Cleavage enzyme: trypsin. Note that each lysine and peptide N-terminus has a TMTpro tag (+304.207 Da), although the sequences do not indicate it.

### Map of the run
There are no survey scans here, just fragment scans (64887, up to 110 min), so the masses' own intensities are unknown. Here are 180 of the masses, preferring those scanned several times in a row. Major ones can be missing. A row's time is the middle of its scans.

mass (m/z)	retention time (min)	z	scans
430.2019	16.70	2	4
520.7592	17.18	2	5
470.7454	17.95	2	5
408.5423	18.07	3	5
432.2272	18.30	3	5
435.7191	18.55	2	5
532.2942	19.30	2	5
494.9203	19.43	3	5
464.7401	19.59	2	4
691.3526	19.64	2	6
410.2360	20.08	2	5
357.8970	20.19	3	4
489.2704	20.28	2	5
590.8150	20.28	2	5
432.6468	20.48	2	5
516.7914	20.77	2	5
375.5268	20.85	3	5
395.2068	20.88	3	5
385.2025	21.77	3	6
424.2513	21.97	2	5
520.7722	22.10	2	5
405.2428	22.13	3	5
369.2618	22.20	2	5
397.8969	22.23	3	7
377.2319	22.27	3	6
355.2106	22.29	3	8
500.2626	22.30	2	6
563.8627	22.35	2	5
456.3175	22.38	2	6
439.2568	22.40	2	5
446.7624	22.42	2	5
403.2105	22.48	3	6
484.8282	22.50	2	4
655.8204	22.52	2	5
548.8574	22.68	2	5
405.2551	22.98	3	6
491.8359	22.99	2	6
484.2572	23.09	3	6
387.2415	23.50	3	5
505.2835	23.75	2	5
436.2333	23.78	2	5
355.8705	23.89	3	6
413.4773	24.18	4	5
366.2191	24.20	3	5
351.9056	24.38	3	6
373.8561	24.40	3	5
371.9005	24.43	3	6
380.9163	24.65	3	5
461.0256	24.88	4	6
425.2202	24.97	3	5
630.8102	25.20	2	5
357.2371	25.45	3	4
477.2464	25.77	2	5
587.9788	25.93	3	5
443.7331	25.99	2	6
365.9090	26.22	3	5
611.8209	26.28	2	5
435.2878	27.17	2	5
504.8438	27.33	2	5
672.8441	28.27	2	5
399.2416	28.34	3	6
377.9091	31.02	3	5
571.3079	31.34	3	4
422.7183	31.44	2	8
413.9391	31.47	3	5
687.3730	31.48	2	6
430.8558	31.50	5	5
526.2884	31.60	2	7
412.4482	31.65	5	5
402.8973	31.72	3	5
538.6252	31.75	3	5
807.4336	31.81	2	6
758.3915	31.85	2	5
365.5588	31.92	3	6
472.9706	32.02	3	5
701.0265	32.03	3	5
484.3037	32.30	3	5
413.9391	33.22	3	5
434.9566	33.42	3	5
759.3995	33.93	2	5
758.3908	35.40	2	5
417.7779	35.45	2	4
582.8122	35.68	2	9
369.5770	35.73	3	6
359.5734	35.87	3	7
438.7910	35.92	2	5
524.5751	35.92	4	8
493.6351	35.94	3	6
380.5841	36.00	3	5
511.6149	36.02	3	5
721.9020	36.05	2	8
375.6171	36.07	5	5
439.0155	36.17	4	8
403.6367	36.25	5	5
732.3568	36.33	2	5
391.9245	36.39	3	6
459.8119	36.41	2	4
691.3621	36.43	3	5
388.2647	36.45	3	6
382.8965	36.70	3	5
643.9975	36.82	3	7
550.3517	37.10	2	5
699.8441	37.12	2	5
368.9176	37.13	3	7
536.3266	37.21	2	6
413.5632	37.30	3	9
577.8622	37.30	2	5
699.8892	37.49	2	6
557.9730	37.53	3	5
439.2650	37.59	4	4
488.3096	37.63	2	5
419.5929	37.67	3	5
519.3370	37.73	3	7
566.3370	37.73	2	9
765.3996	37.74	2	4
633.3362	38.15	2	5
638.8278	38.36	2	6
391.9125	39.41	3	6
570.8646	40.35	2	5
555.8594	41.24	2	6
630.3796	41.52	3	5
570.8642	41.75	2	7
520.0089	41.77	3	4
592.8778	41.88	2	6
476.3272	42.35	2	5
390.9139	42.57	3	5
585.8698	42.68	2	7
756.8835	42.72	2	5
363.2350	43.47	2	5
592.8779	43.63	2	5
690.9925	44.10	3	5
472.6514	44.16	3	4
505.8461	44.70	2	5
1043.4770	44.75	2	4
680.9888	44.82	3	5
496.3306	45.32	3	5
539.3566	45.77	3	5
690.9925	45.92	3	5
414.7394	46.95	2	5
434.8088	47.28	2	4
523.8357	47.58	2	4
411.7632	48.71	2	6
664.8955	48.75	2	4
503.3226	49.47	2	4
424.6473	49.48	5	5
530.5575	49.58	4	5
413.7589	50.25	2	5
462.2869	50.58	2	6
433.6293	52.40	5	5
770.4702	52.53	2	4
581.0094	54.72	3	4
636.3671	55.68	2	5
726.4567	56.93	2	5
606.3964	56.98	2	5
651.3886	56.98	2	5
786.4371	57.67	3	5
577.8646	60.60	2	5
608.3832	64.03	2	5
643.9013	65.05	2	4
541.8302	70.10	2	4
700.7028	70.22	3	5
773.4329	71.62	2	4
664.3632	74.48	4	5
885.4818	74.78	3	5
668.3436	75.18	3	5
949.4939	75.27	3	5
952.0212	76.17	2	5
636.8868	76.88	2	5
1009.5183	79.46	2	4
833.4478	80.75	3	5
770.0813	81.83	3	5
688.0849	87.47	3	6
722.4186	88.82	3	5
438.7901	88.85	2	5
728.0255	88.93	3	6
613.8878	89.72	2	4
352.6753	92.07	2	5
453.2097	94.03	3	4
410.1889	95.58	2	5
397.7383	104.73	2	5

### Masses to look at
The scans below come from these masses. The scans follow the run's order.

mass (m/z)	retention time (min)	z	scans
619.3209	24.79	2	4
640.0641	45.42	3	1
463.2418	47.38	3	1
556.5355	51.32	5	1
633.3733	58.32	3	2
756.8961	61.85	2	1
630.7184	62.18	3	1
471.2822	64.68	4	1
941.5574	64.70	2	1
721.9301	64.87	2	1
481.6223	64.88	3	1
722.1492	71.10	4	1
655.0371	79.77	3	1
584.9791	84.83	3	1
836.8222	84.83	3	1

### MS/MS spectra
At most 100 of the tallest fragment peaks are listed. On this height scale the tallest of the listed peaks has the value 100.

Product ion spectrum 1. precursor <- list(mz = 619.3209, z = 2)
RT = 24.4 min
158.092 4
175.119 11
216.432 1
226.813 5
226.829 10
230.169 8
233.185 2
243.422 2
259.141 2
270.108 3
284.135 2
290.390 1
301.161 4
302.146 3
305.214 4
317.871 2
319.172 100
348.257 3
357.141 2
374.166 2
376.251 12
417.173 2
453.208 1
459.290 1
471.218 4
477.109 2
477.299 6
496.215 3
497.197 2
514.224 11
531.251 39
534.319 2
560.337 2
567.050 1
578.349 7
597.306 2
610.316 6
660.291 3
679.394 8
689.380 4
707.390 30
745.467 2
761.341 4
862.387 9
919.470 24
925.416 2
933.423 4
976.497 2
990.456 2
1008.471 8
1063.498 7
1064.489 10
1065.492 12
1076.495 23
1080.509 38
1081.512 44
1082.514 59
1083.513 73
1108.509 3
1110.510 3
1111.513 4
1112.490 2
Peptide: ATTEPDGSR, probability 99%
Fragment annotation:
- 158.092: y_1-NH3+
- 175.119: y_1+
- 270.108: int(PDG)
- 301.161: y_3-H2O+
- 302.146: y_3-NH3+
- 305.214: intact tag
- 319.172: y_3+
- 348.257: a_1+
- 357.141: int(PDGS)
- 376.251: b_1+
- 417.173: y_4-NH3+
- 459.290: b_2-H2O+
- 477.299: b_2+
- 514.224: y_5-NH3+
- 531.251: y_5+
- 560.337: b_3-H2O+
- 578.349: b_3+
- 610.316: precursor-H2O++
- 660.291: y_6+
- 679.394: a_4+
- 689.380: b_4-H2O+
- 707.390: b_4+
- 761.341: y_7+
- 862.387: y_8+
- 919.470: b_6+
- 976.497: b_7+

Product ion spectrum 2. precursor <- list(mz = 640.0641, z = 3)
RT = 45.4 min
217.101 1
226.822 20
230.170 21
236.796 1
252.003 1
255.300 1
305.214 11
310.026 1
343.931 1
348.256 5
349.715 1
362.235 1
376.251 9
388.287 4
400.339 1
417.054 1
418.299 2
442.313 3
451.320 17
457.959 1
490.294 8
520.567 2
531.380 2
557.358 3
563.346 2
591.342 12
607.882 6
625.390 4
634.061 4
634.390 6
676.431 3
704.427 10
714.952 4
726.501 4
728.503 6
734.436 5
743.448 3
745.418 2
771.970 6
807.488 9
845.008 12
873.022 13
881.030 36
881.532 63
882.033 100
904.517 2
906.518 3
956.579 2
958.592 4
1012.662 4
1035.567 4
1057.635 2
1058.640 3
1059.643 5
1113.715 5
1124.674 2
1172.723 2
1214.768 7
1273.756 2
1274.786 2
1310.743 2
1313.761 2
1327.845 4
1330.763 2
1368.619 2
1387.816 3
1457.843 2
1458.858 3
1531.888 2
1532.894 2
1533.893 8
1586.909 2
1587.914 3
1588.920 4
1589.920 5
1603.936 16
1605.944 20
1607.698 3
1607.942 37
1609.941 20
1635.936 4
Peptide: ANTITTEKK, probability 99%
Fragment annotation:
- 305.214: intact tag
- 348.256: a_1+
- 376.251: b_1+
- 442.313: y_2++
- 451.320: y_1+
- 490.294: b_2+
- 557.358: y_4++
- 563.346: a_3+
- 591.342: b_3+
- 607.882: y_5++
- 634.061: precursor-H2O+++
- 634.390: precursor-NH3+++
- 676.431: a_4+
- 704.427: b_4+
- 714.952: y_7++
- 734.436: b_8++
- 771.970: y_8++
- 906.518: b_6+
- 1012.662: y_3+
- 1035.567: b_7+
- 1113.715: y_4+
- 1214.768: y_5+
- 1327.845: y_6+

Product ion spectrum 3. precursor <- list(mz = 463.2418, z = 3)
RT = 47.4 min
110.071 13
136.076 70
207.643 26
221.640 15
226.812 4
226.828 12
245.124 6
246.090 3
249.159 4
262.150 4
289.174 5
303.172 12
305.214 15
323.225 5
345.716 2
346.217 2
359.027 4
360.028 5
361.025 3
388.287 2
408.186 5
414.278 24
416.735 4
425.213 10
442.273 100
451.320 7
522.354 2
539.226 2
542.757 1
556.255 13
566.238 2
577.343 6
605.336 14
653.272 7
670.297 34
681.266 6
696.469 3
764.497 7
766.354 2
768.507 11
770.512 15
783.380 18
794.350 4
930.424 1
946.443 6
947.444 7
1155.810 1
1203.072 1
Peptide: HYLNMYSR, probability 99%
Fragment annotation:
- 110.071: immonium H
- 136.076: immonium Y
- 221.640: b_1++
- 245.124: y_2-NH3+
- 246.090: int(NM)
- 262.150: y_2+
- 303.172: b_2++
- 305.214: intact tag
- 408.186: y_3-NH3+
- 414.278: a_1+
- 416.735: b_4++
- 425.213: y_3+
- 442.273: b_1+
- 539.226: y_4-NH3+
- 556.255: y_4+
- 577.343: a_2+
- 605.336: b_2+
- 653.272: y_5-NH3+
- 670.297: y_5+
- 766.354: y_6-NH3+
- 783.380: y_6+
- 946.443: y_7+
- 947.444: y_7+ M+1

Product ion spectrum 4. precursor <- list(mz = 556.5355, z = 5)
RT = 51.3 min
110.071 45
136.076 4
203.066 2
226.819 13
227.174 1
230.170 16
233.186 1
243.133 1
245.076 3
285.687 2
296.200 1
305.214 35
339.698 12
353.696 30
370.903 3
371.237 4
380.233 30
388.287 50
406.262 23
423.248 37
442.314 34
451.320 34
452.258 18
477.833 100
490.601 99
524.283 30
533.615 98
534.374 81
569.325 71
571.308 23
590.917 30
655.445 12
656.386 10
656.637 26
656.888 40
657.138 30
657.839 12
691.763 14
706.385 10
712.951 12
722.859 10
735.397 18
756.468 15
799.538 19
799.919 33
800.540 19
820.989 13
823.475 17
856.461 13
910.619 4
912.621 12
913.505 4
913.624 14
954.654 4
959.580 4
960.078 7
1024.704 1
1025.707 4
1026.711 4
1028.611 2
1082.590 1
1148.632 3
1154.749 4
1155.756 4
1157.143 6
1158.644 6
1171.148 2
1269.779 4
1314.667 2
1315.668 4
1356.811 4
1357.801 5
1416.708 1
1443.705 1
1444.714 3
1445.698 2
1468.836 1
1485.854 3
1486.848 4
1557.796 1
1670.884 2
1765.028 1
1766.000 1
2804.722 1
Peptide: TYHKESDELIAKK, probability 99%
Fragment annotation:
- 110.071: immonium H
- 136.076: immonium Y
- 203.066: int(SD)
- 227.174: int(LI)
- 243.133: int(EL)
- 245.076: int(DE)
- 305.214: intact tag
- 353.696: b_3++
- 380.233: b_4+++
- 406.262: b_1+
- 423.248: b_5+++
- 442.314: y_2++
- 451.320: y_1+
- 452.258: b_6+++
- 477.833: y_3++
- 490.601: b_7+++
- 533.615: b_8+++
- 534.374: y_4++
- 569.325: b_2+
- 571.308: b_9+++
- 590.917: y_5++
- 691.763: y_10+++
- 706.385: b_3+
- 712.951: y_7++
- 735.397: b_7++
- 756.468: y_8++
- 799.919: b_8++
- 820.989: y_9++
- 856.461: b_9++
- 954.654: y_3+

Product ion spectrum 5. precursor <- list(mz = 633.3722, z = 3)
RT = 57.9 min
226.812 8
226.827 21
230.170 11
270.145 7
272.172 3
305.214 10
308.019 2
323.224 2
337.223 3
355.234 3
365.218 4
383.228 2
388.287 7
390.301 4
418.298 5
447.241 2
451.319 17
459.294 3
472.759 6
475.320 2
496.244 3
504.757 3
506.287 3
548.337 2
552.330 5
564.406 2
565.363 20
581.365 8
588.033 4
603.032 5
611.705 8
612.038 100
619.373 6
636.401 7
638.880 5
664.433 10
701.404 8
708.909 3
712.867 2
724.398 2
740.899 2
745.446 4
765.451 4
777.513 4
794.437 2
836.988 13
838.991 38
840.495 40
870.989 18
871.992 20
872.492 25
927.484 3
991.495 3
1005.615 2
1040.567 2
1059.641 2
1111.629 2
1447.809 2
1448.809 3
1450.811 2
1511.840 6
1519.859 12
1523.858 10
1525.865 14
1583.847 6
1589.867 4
Peptide: LGM[Oxidation]DRDIIVNK, probability 99%
Fragment annotation:
- 305.214: intact tag
- 390.301: a_1+
- 418.298: b_1+
- 447.241: b_5++
- 451.319: y_1+
- 475.320: b_2+
- 496.244: b_6-NH3++
- 504.757: b_6++
- 548.337: y_2-NH3+
- 565.363: y_2+
- 581.365: y_7++
- 612.038: precursor-CH4SO+++
- 638.880: y_8++
- 664.433: y_3+
- 708.909: y_10-CH4SO++
- 724.398: b_10++
- 740.899: y_10++
- 777.513: y_4+
- 991.495: b_6-NH3+
- 1005.615: y_6+

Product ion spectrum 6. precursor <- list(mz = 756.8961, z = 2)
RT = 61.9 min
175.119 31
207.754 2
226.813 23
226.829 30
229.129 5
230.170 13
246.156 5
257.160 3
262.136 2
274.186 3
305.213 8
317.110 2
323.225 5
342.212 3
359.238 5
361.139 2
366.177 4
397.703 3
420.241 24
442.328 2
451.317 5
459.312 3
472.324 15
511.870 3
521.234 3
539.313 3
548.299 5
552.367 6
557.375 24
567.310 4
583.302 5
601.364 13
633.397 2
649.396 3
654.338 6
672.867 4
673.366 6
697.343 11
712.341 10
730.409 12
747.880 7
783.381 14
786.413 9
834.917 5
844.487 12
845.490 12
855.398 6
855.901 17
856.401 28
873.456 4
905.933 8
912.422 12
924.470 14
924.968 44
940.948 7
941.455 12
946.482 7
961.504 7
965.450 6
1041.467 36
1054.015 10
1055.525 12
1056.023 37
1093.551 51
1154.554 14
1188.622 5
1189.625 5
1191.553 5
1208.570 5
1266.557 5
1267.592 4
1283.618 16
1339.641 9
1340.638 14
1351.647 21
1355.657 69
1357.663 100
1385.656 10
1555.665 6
Peptide: DFSEEEIIAR, probability 99%
Fragment annotation:
- 175.119: y_1+
- 229.129: y_2-NH3+
- 246.156: y_2+
- 305.213: intact tag
- 342.212: y_3-NH3+
- 359.238: y_3+
- 420.241: b_1+
- 472.324: y_4+
- 539.313: a_2+
- 567.310: b_2+
- 601.364: y_5+
- 654.338: b_3+
- 730.409: y_6+
- 783.381: b_4+
- 912.422: b_5+
- 946.482: y_8+
- 1041.467: b_6+
- 1093.551: y_9+
- 1154.554: b_7+

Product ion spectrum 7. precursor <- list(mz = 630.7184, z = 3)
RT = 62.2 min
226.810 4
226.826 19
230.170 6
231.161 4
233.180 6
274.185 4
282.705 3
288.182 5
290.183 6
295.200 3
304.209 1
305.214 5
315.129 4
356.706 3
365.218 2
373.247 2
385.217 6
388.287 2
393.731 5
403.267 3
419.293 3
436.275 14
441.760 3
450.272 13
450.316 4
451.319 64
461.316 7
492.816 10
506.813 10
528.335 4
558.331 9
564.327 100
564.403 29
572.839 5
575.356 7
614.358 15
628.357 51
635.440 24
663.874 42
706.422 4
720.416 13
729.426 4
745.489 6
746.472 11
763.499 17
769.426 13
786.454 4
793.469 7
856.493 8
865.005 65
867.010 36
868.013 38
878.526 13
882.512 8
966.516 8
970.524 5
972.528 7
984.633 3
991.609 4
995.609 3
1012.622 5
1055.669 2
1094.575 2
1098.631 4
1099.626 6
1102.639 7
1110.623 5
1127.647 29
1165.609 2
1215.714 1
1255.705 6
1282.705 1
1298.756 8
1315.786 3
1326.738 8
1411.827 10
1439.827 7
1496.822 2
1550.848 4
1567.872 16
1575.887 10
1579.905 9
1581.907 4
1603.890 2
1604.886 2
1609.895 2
Peptide: RNPGGLLDQAIK, probability 99%
Fragment annotation:
- 231.161: b_1++
- 282.705: y_2++
- 288.182: b_2++
- 305.214: intact tag
- 315.129: int(DQA)
- 356.706: b_4-NH3++
- 365.218: b_4++
- 385.217: b_5-NH3++
- 393.731: b_5++
- 441.760: b_6-NH3++
- 450.272: b_6++
- 451.319: y_1+
- 461.316: b_1+
- 506.813: b_7++
- 558.331: b_2-NH3+
- 564.327: b_8++
- 564.403: y_2+
- 575.356: b_2+
- 628.357: b_9++
- 635.440: y_3+
- 663.874: b_10++
- 720.416: b_11++
- 729.426: b_4+
- 745.489: y_4-H2O+
- 746.472: y_4-NH3+
- 763.499: y_4+
- 769.426: b_5-NH3+
- 786.454: b_5+
- 878.526: y_5+
- 882.512: b_6-NH3+
- 991.609: y_6+
- 1012.622: b_7+
- 1110.623: b_8-NH3+
- 1127.647: b_8+
- 1255.705: b_9+
- 1298.756: y_10-NH3+
- 1315.786: y_10+
- 1326.738: b_10+
- 1411.827: y_11-H2O+
- 1439.827: b_11+

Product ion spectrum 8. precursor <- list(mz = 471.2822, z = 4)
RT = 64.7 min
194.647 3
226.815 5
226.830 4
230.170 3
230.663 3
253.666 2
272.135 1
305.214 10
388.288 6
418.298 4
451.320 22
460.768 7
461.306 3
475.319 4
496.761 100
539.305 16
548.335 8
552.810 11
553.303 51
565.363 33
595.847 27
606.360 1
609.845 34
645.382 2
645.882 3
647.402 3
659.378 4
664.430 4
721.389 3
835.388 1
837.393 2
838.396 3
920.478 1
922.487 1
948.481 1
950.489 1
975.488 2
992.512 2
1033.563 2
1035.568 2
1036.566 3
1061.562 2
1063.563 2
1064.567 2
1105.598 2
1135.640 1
Relative to scan 5, the neutral mass is about 16.00 Da lighter. The peaks in common include that scan's b_1+, b_2+, y_1+, y_2+ and y_3+. Shifted by that mass, divided by the ion's charge: scan 5's b_6++ to 496.761.
Peptide: LGMDRDIIVNK, probability 99%
Fragment annotation:
- 272.135: int(DR)
- 305.214: intact tag
- 418.298: b_1+
- 451.320: y_1+
- 475.319: b_2+
- 496.761: b_6++
- 548.335: y_2-NH3+
- 553.303: b_7++
- 565.363: y_2+
- 606.360: b_3+
- 609.845: b_8++
- 647.402: y_3-NH3+
- 659.378: b_9++
- 664.430: y_3+
- 721.389: b_4+
- 975.488: b_6-NH3+
- 992.512: b_6+
- 1105.598: b_7+

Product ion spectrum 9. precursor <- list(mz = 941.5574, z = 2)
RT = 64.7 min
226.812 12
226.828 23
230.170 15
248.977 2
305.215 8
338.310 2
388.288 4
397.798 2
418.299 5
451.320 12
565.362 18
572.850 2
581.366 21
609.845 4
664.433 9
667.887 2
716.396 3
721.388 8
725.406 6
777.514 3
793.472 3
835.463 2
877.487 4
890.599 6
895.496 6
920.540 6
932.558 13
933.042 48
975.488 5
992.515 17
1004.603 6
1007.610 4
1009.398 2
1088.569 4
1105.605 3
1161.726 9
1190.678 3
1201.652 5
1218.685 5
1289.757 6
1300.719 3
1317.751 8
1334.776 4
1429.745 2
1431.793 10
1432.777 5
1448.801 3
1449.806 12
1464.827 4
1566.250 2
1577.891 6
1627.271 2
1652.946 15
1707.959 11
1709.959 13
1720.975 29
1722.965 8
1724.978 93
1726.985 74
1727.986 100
Same neutral mass as scan 8, in a different charge state and at about the same time. Recurring here: that scan's b_1+, b_4+, b_6+, b_7+, b_8++, y_1+, y_2+ and y_3+.
Peptide: LGMDRDIIVNK, probability 99%
Fragment annotation:
- 305.215: intact tag
- 418.299: b_1+
- 451.320: y_1+
- 565.362: y_2+
- 572.850: y_7-NH3++
- 581.366: y_7++
- 609.845: b_8++
- 664.433: y_3+
- 716.396: b_10++
- 721.388: b_4+
- 777.514: y_4+
- 877.487: b_5+
- 890.599: y_5+
- 932.558: precursor-H2O++
- 933.042: precursor-NH3++
- 975.488: b_6-NH3+
- 992.515: b_6+
- 1088.569: b_7-NH3+
- 1105.605: b_7+
- 1161.726: y_7+
- 1201.652: b_8-NH3+
- 1218.685: b_8+
- 1289.757: a_9+
- 1300.719: b_9-NH3+
- 1317.751: b_9+
- 1431.793: b_10+
- 1464.827: y_10+

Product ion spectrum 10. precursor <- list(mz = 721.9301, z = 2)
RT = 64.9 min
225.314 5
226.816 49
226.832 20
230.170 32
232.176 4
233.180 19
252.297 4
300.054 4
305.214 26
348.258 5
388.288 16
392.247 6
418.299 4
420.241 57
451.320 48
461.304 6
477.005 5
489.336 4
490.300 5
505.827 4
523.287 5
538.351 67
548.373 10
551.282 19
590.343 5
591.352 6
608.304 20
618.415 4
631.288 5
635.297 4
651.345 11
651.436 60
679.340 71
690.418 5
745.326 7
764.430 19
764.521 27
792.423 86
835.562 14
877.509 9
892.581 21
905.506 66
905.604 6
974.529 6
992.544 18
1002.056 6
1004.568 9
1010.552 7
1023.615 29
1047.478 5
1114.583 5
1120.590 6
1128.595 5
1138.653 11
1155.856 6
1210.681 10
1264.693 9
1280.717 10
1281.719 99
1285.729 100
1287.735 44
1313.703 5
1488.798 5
Peptide: DMGAIISK, probability 99%
Fragment annotation:
- 305.214: intact tag
- 392.247: a_1+
- 420.241: b_1+
- 451.320: y_1+
- 523.287: a_2+
- 538.351: y_2+
- 551.282: b_2+
- 608.304: b_3+
- 651.345: a_4+
- 651.436: y_3+
- 679.340: b_4+
- 764.430: a_5+
- 764.521: y_4+
- 792.423: b_5+
- 835.562: y_5+
- 877.509: a_6+
- 892.581: y_6+
- 905.506: b_6+
- 974.529: b_7-H2O+
- 992.544: b_7+
- 1023.615: y_7+

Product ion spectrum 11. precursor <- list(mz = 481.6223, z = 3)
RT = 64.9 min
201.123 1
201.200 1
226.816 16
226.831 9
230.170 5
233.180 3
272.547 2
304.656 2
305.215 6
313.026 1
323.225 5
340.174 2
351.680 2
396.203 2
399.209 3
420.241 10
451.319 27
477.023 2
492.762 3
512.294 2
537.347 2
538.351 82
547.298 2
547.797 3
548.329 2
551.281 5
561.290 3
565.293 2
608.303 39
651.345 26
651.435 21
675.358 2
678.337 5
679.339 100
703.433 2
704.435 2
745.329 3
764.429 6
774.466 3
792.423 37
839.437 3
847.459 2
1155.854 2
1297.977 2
The same neutral mass as scan 10, in a different charge state and at about the same time. Shared peaks include scan 10's b_1+, b_2+, b_3+, b_4+, b_5+, y_1+, y_2+ and y_3+.
Peptide: DMGAIISK, probability 99%
Fragment annotation:
- 201.123: int(IS)
- 305.215: intact tag
- 420.241: b_1+
- 451.319: y_1+
- 538.351: y_2+
- 551.281: b_2+
- 608.303: b_3+
- 651.345: a_4+
- 651.435: y_3+
- 679.339: b_4+
- 764.429: a_5+
- 792.423: b_5+

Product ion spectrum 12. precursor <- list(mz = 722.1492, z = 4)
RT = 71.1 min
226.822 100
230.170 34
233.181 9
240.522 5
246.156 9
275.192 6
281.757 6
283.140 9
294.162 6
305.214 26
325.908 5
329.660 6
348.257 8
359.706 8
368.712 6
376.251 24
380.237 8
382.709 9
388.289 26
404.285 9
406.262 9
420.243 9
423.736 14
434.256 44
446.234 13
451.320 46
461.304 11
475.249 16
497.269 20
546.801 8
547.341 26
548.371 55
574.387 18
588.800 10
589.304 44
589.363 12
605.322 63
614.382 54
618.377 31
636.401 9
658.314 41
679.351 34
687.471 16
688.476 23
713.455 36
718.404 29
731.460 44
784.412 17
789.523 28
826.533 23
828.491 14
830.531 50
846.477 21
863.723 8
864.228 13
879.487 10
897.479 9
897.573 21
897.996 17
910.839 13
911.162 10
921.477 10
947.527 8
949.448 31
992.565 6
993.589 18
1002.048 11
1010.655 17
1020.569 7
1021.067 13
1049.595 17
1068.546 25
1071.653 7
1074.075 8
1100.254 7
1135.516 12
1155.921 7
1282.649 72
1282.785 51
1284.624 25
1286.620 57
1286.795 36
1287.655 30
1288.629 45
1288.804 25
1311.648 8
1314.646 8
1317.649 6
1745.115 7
Peptide: DGQIQFVLLKGEPGHPDAEAR, probability 90%
Fragment annotation:
- 246.156: y_2+
- 305.214: intact tag
- 329.660: y_6++
- 420.243: b_1+
- 446.234: y_4+
- 605.322: b_3+
- 658.314: y_6+
- 718.404: b_4+
- 784.412: y_12++
- 846.477: b_5+
- 949.448: y_9+
- 1020.569: y_16++
- 1021.067: y_16++ M+1
- 1135.516: y_11+
Further peaks fit a co-eluting peptide: EIALVYK, 2+, precursor 722.46. Ions: y_1+ 451.320, b_2+ 547.341, y_2+ 614.382, b_3+ 618.377, y_3+ 713.455, b_4+ 731.460, y_4+ 826.533, b_5+ 830.531, y_5+ 897.573, b_6+ 993.589, y_6+ 1010.655

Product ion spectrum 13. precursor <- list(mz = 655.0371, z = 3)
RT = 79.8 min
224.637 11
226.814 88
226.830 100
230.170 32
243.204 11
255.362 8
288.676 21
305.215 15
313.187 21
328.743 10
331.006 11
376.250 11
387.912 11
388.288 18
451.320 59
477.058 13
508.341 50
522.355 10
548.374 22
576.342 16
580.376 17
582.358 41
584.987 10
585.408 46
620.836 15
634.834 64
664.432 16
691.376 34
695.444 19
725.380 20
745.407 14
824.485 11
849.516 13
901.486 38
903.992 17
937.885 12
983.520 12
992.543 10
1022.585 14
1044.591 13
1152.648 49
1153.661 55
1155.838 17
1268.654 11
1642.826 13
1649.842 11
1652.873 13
Peptide: RDPTFAFELMK, probability 99%
Fragment annotation:
- 288.676: b_2++
- 305.215: intact tag
- 451.320: y_1+
- 576.342: b_2+
- 582.358: y_2+
- 634.834: b_8++
- 691.376: b_9++
- 695.444: y_3+
- 824.485: y_4+
- 992.543: b_6+
- 1268.654: b_8+

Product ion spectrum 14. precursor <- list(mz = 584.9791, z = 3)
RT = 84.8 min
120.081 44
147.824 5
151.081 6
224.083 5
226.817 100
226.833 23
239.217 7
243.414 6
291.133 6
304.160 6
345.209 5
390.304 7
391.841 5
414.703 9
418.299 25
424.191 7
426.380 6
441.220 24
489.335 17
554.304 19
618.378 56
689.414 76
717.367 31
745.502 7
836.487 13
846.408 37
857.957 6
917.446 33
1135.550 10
Peptide: LAEAFAEYLHER, probability 99%
Fragment annotation:
- 120.081: immonium F
- 304.160: y_2+
- 390.304: a_1+
- 414.703: y_6-H2O++
- 418.299: b_1+
- 424.191: y_3-NH3+
- 441.220: y_3+
- 489.335: b_2+
- 554.304: y_4+
- 618.378: b_3+
- 689.414: b_4+
- 717.367: y_5+
- 836.487: b_5+
- 846.408: y_6+
- 917.446: y_7+
- 1135.550: y_9+

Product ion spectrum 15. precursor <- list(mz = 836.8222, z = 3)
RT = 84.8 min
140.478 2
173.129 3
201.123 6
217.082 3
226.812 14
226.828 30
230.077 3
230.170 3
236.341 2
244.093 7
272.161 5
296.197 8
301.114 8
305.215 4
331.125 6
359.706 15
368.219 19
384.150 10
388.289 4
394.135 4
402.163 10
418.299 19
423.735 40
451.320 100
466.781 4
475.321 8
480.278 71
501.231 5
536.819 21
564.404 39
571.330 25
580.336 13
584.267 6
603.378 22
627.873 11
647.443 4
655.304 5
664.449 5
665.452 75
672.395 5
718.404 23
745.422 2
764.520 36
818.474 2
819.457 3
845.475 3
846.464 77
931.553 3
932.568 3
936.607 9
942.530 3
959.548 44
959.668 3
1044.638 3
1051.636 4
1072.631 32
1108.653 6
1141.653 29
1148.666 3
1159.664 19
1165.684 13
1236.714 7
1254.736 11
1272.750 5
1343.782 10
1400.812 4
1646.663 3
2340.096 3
Peptide: LGQDQLLSLAGGDTAVTIK, probability 99%
Fragment annotation:
- 173.129: int(LS-CO)
- 201.123: int(LS)
- 217.082: int(DT)
- 230.077: int(GGD)
- 244.093: int(QD)
- 272.161: int(SLA)
- 301.114: int(GQD)
- 305.215: intact tag
- 331.125: int(GGDT)
- 418.299: b_1+
- 451.320: y_1+
- 475.321: b_2+
- 564.404: y_2+
- 603.378: b_3+
- 647.443: y_3-H2O+
- 665.452: y_3+
- 718.404: b_4+
- 764.520: y_4+
- 818.474: a_5+
- 846.464: b_5+
- 931.553: a_6+
- 936.607: y_6+
- 942.530: b_6-NH3+
- 959.548: b_6+
- 1044.638: a_7+
- 1051.636: y_7+
- 1072.631: b_7+
- 1108.653: y_8+
- 1141.653: b_8-H2O+
- 1159.664: b_8+
- 1165.684: y_9+
- 1236.714: y_10+
- 1254.736: b_9-H2O+
- 1272.750: b_9+
- 1343.782: b_10+
- 1400.812: b_11+

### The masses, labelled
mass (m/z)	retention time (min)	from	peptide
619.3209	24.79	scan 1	ATTEPDGSR
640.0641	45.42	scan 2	ANTITTEKK
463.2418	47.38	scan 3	HYLNMYSR
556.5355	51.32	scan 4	TYHKESDELIAKK
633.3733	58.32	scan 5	LGM[Oxidation]DRDIIVNK
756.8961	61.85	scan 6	DFSEEEIIAR
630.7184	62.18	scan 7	RNPGGLLDQAIK
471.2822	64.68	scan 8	LGMDRDIIVNK
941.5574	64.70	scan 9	LGMDRDIIVNK
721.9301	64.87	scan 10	DMGAIISK
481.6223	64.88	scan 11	DMGAIISK
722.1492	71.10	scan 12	DGQIQFVLLKGEPGHPDAEAR
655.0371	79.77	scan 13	RDPTFAFELMK
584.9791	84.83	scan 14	LAEAFAEYLHER
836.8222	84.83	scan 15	LGQDQLLSLAGGDTAVTIK